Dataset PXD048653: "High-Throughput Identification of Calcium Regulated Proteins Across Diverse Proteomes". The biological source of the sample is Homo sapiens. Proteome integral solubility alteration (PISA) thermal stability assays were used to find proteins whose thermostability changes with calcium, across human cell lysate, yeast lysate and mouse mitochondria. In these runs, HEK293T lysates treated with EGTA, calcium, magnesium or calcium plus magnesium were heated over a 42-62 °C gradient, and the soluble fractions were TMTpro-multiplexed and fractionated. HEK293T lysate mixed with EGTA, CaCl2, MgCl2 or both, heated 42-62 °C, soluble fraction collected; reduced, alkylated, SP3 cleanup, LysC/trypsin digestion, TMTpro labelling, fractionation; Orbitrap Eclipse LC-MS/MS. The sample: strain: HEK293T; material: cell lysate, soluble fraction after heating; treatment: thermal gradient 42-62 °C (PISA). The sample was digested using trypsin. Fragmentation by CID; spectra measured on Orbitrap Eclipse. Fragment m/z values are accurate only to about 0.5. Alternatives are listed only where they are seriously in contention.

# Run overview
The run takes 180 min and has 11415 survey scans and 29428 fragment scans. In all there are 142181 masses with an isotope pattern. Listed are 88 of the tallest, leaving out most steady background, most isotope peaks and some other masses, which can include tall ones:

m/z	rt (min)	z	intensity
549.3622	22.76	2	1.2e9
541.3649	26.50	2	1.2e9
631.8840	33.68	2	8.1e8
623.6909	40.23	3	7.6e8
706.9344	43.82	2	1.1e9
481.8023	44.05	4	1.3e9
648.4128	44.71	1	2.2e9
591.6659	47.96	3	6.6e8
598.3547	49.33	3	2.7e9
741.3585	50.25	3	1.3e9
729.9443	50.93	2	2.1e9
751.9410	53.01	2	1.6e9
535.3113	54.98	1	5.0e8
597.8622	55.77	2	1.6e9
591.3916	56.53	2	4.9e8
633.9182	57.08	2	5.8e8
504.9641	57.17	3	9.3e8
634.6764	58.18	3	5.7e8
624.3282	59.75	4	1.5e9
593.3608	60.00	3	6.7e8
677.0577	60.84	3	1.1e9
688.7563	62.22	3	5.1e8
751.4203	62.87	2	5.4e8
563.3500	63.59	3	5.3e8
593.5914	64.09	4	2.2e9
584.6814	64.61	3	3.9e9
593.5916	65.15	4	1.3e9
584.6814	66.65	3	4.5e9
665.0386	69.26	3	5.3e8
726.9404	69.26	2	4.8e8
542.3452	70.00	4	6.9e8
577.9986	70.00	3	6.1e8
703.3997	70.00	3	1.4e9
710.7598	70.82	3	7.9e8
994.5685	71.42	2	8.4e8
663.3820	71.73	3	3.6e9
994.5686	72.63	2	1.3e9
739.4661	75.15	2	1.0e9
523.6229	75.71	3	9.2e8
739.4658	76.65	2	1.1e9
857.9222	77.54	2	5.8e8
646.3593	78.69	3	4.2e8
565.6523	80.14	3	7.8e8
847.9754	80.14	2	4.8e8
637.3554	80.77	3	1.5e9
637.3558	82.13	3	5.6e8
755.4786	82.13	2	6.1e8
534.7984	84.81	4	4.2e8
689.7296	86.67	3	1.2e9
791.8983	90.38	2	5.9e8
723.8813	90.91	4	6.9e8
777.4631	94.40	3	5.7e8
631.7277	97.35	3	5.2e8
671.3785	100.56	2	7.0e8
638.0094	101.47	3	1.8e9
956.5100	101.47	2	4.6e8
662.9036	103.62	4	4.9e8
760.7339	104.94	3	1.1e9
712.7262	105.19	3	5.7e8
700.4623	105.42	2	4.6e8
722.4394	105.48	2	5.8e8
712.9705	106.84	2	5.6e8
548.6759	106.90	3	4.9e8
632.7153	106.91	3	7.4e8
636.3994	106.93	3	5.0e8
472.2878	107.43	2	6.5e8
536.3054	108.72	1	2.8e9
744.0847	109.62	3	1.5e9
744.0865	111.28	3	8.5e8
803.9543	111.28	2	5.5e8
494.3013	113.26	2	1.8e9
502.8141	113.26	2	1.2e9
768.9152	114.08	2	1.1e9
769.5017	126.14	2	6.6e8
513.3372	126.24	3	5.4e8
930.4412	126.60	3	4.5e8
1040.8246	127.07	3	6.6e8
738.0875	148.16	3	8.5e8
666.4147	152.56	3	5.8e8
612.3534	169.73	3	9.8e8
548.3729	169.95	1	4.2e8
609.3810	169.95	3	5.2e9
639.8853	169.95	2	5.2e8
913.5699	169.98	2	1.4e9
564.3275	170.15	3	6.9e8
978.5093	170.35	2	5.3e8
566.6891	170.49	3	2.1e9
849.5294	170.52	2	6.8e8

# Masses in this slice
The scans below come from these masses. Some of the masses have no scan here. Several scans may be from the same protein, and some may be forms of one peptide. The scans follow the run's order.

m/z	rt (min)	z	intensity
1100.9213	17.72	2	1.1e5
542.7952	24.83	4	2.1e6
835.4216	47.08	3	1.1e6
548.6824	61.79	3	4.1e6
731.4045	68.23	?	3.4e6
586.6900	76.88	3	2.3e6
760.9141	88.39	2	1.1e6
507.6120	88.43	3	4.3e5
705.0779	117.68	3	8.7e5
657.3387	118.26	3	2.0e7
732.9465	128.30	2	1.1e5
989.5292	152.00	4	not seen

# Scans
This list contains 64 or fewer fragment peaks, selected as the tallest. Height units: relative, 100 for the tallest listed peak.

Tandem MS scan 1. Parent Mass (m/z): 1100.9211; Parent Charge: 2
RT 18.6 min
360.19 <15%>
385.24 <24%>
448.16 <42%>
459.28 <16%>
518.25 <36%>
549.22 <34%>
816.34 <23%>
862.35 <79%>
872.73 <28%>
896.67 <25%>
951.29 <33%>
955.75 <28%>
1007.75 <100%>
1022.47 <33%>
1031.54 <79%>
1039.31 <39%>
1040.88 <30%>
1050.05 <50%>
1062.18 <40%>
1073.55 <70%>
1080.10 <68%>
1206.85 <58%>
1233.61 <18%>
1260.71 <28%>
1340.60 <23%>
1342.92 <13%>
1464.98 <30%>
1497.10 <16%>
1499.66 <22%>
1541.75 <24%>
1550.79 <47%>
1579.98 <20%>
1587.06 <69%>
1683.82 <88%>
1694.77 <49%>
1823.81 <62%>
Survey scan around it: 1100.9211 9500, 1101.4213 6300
Rank 1: no confident match

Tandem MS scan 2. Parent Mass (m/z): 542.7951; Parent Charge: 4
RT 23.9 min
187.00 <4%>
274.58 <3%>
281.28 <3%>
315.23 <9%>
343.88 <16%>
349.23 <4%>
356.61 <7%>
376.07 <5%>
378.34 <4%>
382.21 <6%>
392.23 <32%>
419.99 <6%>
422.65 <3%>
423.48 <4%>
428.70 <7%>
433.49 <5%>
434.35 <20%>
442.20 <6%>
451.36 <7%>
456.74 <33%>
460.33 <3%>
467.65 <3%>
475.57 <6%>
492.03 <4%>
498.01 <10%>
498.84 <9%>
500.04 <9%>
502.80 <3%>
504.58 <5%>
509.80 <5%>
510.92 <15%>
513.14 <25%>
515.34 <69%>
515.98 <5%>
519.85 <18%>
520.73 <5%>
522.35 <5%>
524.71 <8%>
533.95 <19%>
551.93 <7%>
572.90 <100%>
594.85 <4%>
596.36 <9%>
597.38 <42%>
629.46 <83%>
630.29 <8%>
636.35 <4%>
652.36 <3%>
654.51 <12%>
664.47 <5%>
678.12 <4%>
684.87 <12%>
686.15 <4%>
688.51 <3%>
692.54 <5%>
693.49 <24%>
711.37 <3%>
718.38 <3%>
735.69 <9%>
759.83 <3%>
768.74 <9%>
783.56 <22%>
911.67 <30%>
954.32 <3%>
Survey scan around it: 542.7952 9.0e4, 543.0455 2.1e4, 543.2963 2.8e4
Rank 1: [TMTpro]-EYGEQIDPSTHRK[TMTpro]
Chance of being right: 99%
Protein: Protein canopy homolog 2 (CNPY2, Q9Y2B0)
Peak assignments:
515.34 → y6^2
572.90 → y7^2
629.46 → y8^2
693.49 → y9^2
434.35 → b1
597.38 → b2
654.51 → b3
783.56 → b4
911.67 → b5
513.14 → b6^2
433.49 → y1-H2O

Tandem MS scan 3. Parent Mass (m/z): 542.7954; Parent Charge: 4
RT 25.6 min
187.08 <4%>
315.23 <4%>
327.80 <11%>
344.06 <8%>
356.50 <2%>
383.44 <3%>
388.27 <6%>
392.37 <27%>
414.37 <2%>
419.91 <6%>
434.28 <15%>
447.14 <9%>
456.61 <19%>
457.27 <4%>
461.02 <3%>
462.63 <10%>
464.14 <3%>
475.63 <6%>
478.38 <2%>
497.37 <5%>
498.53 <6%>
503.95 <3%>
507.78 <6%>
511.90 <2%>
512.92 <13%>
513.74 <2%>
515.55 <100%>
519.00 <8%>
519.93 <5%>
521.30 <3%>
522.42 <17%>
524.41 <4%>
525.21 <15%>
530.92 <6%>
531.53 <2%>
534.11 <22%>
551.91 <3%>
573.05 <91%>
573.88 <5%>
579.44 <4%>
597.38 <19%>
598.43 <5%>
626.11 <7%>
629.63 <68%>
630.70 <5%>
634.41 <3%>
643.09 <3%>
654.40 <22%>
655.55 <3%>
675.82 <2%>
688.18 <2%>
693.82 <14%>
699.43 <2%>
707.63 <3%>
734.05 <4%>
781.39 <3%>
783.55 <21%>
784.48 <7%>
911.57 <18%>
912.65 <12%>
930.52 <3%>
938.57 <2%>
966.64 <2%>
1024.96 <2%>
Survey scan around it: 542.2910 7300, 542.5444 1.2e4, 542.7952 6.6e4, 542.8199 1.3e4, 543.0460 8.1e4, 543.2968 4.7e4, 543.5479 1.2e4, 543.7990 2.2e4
The same precursor as scan 2, but 2 min later. The peaks in common include scan 2's b3, b4, b5, b6^2, y6^2, y7^2, y8^2 and y9^2.
Rank 1: [TMTpro]-EYGEQIDPSTHRK[TMTpro]
Chance of being right: 99%
Protein: Protein canopy homolog 2 (CNPY2, Q9Y2B0)
Peak assignments:
515.55 → y6^2
573.05 → y7^2
629.63 → y8^2
693.82 → y9^2
462.63 → y9^3
434.28 → b1
597.38 → b2
654.40 → b3
327.80 → b3^2
783.55 → b4
392.37 → b4^2
911.57 → b5
512.92 → b6^2
781.39 → b11^2
519.00 → y11-H2O^3 or y11-NH3^3
598.43 → b2 13C
655.55 → b3 13C
784.48 → b4 13C
912.65 → b5 13C

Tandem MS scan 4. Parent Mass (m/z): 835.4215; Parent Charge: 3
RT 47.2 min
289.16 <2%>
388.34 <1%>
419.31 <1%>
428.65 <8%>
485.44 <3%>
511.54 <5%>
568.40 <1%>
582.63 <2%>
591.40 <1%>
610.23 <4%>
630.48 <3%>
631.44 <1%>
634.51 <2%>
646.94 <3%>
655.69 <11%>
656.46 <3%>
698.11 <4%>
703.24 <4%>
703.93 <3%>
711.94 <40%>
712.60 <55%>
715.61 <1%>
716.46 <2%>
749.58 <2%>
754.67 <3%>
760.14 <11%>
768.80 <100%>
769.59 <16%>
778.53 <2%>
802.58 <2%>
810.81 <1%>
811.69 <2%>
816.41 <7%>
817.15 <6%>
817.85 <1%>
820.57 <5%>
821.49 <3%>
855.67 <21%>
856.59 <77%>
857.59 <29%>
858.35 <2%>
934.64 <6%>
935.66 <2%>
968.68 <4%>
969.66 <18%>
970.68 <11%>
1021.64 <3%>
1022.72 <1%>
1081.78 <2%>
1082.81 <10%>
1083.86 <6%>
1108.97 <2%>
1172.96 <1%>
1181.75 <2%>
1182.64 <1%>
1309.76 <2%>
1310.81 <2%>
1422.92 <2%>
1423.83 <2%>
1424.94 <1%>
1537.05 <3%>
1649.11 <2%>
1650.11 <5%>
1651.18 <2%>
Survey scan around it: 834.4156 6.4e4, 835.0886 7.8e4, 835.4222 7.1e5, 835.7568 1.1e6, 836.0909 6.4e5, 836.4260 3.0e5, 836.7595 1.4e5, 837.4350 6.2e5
Rank 1: [TMTpro]-NTNDANSC[Carbamidomethyl]QIIIPQN[Deamidated]QVNR
Chance of being right: 55%
Alternative assignments: [TMTpro]-NTNDANSC[Carbamidomethyl]QIIIPQ[Deamidated]NQVNR - 20%; [TMTpro]-NTNDANSC[Carbamidomethyl]QIIIPQNQ[Deamidated]VNR - 20%
Protein: Rab GDP dissociation inhibitor alpha (GDI1, P31150) (or a close relative)
Peak assignments (first sequence):
388.34 → y3
856.59 → y7
969.66 → y8
485.44 → y8^2
1082.81 → y9
634.51 → b3
749.58 → b4
820.57 → b5
934.64 → b6
1021.64 → b7
1181.75 → b8
1309.76 → b9
655.69 → b9^2
711.94 → b10^2
768.80 → b11^2
1108.97 → b17^2
802.58 → b5-H2O
821.49 → b5 13C
857.59 → y7 13C
935.66 → b6 13C
970.68 → y8 13C
1022.72 → b7 13C
1083.86 → y9 13C
1182.64 → b8 13C

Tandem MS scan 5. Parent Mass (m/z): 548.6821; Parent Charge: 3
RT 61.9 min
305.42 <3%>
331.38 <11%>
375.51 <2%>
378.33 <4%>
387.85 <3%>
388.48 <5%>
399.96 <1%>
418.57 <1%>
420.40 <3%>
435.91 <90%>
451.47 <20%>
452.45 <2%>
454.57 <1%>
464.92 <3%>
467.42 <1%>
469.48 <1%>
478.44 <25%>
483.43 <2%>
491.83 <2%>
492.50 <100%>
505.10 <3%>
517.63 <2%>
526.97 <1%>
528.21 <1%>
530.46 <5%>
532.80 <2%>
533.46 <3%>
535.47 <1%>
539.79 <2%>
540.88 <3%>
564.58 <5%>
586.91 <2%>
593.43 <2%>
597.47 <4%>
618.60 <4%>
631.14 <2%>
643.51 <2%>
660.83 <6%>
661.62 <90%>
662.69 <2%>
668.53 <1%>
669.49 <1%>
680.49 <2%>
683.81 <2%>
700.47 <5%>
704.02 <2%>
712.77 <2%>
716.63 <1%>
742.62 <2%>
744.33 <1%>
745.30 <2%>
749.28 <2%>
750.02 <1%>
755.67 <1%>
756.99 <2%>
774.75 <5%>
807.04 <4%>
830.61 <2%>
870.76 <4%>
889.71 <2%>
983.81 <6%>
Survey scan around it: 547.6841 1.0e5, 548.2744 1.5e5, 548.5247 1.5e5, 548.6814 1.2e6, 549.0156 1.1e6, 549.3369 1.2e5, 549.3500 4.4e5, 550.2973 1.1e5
Rank 1: [TMTpro]-IVTHDIPIK[TMTpro]
Chance of being right: 99%
Protein: Checkpoint protein HUS1 (HUS1, O60921)
Peak assignments:
451.47 → y1
661.62 → y3
331.38 → y3^2
774.75 → y4
387.85 → y4^2
889.71 → y5
517.63 → b2
618.60 → b3
755.67 → b4
870.76 → b5
435.91 → b5^2
983.81 → b6
492.50 → b6^2
452.45 → y1 13C
662.69 → y3 13C

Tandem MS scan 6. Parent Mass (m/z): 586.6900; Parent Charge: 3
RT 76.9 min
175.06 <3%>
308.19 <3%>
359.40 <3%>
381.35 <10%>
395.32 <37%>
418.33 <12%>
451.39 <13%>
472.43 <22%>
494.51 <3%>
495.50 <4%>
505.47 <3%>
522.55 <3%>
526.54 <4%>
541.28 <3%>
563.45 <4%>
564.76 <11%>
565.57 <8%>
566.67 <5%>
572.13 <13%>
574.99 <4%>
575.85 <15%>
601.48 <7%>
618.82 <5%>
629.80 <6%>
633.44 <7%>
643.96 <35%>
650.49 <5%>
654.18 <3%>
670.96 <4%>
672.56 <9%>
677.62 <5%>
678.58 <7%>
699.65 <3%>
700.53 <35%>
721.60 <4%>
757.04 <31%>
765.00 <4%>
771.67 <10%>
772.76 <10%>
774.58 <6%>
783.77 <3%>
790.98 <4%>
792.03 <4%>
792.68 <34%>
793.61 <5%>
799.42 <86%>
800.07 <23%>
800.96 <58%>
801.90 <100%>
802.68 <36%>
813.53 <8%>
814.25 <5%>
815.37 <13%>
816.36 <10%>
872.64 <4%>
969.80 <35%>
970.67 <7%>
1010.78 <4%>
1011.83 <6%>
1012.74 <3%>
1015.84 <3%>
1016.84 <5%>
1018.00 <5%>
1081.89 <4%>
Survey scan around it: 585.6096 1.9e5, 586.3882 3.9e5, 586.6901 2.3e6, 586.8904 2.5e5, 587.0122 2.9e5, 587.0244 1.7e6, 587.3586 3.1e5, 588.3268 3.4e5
Rank 1: [TMTpro]-LSQRPTVAELLAR
Chance of being right: 99%
Protein: Phosphatase and actin regulator 4 (PHACTR4, Q8IZ21)
Peak assignments:
359.40 → y3
472.43 → y4
601.48 → y5
672.56 → y6
771.67 → y7
872.64 → y8
969.80 → y9
563.45 → y10^2
670.96 → y12^2
418.33 → b1
505.47 → b2
633.44 → b3
395.32 → b4^2
494.51 → b6^2
643.96 → b9^2
700.53 → b10^2
757.04 → b11^2
792.68 → b12^2
970.67 → y9 13C

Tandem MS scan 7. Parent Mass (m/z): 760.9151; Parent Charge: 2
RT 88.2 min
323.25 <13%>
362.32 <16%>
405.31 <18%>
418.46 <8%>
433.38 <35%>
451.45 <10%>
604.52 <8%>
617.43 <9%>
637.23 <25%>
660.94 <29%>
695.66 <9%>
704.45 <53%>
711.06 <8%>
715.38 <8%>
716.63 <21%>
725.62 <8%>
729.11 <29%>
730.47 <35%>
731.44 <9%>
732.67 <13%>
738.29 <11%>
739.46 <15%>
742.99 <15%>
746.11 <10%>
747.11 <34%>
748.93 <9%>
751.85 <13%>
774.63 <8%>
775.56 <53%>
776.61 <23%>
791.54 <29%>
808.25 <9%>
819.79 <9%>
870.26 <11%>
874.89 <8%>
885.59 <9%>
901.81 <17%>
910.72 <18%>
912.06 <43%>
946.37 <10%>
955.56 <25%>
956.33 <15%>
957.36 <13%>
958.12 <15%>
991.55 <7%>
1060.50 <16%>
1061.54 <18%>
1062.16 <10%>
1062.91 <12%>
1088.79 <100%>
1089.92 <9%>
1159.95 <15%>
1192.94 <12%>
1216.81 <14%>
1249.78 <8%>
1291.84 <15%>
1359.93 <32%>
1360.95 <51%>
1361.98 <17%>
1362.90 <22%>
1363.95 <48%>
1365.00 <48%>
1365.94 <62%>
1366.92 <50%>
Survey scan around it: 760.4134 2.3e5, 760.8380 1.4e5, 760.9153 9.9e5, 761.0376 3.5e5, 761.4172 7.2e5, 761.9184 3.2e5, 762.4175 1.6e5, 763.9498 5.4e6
Rank 1: [TMTpro]-GAPSLPSFMGPR
Chance of being right: 99%
Protein: Leucine zipper putative tumor suppressor 2 (LZTS2, Q9BRK4)
Peak assignments:
791.54 → y7
991.55 → y9
1088.79 → y10
362.32 → b1
433.38 → b2
617.43 → b4
730.47 → b5
1061.54 → b8
1249.78 → b10
405.31 → a2
751.85 → prec-H2O^2
731.44 → b5 13C
1089.92 → y10 13C

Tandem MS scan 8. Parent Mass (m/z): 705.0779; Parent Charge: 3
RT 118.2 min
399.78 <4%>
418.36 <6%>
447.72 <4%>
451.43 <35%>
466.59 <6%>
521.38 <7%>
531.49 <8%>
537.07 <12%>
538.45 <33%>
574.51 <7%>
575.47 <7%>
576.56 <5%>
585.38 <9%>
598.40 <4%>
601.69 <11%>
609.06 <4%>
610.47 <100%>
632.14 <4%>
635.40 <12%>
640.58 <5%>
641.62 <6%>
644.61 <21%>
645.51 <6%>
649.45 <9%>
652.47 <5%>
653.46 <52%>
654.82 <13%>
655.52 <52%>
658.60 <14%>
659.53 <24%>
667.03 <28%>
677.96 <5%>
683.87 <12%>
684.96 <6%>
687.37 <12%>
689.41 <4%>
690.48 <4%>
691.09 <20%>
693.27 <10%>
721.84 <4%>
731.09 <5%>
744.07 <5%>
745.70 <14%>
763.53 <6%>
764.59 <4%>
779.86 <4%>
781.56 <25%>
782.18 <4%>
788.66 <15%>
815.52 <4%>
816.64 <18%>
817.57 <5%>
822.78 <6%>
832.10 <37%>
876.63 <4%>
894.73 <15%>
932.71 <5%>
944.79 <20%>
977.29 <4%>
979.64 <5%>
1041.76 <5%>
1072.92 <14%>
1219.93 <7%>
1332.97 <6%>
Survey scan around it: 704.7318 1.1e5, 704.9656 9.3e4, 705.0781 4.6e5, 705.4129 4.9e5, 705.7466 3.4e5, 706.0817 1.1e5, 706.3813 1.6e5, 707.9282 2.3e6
Rank 1: [TMTpro]-LLLTAQQM[Oxidation]LQDSK[TMTpro]
Chance of being right: 99%
Protein: Serine/threonine-protein kinase N1 (PKN1, Q16512)
Peak assignments:
451.43 → y1
538.45 → y2
653.46 → y3
781.56 → y4
894.73 → y5
1041.76 → y6
585.38 → y7^2
649.45 → y8^2
418.36 → b1
531.49 → b2
644.61 → b3
745.70 → b4
816.64 → b5
944.79 → b6
1072.92 → b7
537.07 → b7^2
1219.93 → b8
610.47 → b8^2
1332.97 → b9
667.03 → b9^2
731.09 → b10^2
832.10 → b12^2
635.40 → y3-H2O
763.53 → y4-H2O
876.63 → y5-H2O
601.69 → b8-H2O^2
788.66 → b11^2 or a5
645.51 → b3 13C
817.57 → b5 13C

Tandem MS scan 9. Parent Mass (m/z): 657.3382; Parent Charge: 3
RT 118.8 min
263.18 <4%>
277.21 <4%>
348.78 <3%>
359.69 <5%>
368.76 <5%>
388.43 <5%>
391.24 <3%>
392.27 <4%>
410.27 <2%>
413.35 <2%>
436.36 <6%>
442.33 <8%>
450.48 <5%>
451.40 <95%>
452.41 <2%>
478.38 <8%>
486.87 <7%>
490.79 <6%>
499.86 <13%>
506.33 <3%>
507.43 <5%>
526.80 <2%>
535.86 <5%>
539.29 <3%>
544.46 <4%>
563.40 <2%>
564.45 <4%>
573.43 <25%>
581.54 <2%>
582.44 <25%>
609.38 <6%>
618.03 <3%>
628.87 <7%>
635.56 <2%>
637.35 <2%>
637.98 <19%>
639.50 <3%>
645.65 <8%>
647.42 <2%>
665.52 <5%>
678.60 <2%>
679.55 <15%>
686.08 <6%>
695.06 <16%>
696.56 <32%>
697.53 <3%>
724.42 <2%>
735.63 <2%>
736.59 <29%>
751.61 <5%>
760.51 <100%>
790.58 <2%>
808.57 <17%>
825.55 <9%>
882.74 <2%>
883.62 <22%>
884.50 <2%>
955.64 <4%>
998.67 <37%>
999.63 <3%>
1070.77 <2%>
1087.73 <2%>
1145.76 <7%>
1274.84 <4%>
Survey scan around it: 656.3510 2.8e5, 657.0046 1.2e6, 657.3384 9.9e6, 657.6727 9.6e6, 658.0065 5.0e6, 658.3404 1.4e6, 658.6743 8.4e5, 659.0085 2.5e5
Rank 1: [TMTpro]-MAGTAFDFENMK[TMTpro]
Chance of being right: 99%
Protein: Rab GDP dissociation inhibitor alpha (GDI1, P31150)
Peak assignments:
451.40 → y1
582.44 → y2
696.56 → y3
825.55 → y4
486.87 → y5^2
1087.73 → y6
544.46 → y6^2
618.03 → y7^2
436.36 → b1
507.43 → b2
665.52 → b4
736.59 → b5
883.62 → b6
442.33 → b6^2
998.67 → b7
499.86 → b7^2
1145.76 → b8
573.43 → b8^2
1274.84 → b9
637.98 → b9^2
760.51 → b11^2
679.55 → y3-NH3
808.57 → y4-NH3
955.64 → y5-NH3
686.08 → b10-H2O^2
751.61 → b11-H2O^2
695.06 → b10^2 or y9-H2O^2
452.41 → y1 13C
697.53 → y3 13C
884.50 → b6 13C
999.63 → b7 13C

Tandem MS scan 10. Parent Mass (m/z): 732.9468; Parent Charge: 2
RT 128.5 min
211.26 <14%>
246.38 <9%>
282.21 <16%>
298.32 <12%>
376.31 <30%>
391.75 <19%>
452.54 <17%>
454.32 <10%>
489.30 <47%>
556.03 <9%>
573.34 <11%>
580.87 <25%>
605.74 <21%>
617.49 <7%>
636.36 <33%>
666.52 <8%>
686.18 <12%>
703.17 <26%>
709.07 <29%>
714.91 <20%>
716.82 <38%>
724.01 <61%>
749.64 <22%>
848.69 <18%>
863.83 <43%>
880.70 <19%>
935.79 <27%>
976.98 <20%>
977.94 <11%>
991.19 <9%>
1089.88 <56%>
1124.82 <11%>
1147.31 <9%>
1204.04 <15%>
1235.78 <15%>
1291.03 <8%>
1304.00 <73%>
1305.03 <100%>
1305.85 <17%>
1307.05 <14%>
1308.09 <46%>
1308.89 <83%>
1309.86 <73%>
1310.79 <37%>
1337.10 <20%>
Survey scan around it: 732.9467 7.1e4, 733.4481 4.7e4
Rank 1: [TMTpro]-AIQVFLLGGSR
Chance of being right: 99%
Protein: Laminin subunit alpha-5 (LAMA5, O15230)
Peak assignments:
749.64 → y7
848.69 → y8
617.49 → b3
716.82 → b4
863.83 → b5
1204.04 → b9
1291.03 → b10
376.31 → y4 or b1
976.98 → b6 or y9
1089.88 → y10 or b7
724.01 → prec-H2O^2

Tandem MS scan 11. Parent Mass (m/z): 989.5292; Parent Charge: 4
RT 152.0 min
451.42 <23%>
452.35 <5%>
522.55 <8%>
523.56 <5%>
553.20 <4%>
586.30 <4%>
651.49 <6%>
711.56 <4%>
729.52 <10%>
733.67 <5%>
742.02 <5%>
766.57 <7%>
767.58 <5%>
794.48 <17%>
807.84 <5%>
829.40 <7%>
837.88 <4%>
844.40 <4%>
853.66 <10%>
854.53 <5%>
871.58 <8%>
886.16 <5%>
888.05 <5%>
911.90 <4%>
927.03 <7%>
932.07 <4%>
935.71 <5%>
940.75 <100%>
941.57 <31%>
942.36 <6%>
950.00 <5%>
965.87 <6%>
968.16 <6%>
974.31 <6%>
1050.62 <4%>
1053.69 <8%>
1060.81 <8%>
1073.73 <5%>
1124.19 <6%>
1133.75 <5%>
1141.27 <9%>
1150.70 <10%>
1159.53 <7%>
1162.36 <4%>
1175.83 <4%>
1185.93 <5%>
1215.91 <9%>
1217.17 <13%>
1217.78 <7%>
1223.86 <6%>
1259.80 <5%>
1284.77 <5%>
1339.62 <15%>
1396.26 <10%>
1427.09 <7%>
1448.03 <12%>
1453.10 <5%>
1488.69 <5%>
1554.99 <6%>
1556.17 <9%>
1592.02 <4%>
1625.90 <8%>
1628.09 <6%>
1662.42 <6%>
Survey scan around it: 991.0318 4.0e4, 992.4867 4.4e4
Rank 1: [TMTpro]-AGQLDAEAAGLREPPVPPATADPFLLAESDEAK[TMTpro]
Chance of being right: 90%
Protein: Leucine zipper putative tumor suppressor 2 (LZTS2, Q9BRK4)
Peak assignments:
451.42 → y1
522.55 → y2
766.57 → y4
853.66 → y5
1053.69 → y7
1427.09 → y10
1060.81 → b8
729.52 → b12^2
940.75 → b16^2
1159.53 → b21^2
452.35 → y1 13C
854.53 → y5 13C

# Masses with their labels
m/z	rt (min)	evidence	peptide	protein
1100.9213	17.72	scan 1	unknown	-
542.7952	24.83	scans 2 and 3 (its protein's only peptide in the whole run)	[TMTpro]-EYGEQIDPSTHRK[TMTpro]	CNPY2 (rests on one peptide)
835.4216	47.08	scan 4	[TMTpro]-NTNDANSC[Carbamidomethyl]QIIIPQN[Deamidated]QVNR (site uncertain)	GDI1 (or a close relative)
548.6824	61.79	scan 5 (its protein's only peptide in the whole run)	[TMTpro]-IVTHDIPIK[TMTpro]	HUS1 (rests on one peptide)
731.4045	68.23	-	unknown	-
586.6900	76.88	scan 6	[TMTpro]-LSQRPTVAELLAR	PHACTR4
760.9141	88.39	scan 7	[TMTpro]-GAPSLPSFMGPR	LZTS2
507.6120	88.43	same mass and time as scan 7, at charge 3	[TMTpro]-GAPSLPSFMGPR	LZTS2
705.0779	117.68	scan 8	[TMTpro]-LLLTAQQM[Oxidation]LQDSK[TMTpro]	PKN1
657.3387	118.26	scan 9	[TMTpro]-MAGTAFDFENMK[TMTpro]	GDI1
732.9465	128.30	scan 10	[TMTpro]-AIQVFLLGGSR	LAMA5
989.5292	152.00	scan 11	[TMTpro]-AGQLDAEAAGLREPPVPPATADPFLLAESDEAK[TMTpro]	LZTS2

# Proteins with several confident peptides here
- Scans 4 and 9: 2 peptides of Rab GDP dissociation inhibitor alpha (GDI1, P31150). These scans cover residues 310-328 and 424-435 of its 447 residues. 1 of the peptides could also come from a close relative.
- Scans 7 and 11: 2 peptides of Leucine zipper putative tumor suppressor 2 (LZTS2, Q9BRK4). These scans cover residues 157-168 and 527-559 of its 669 residues.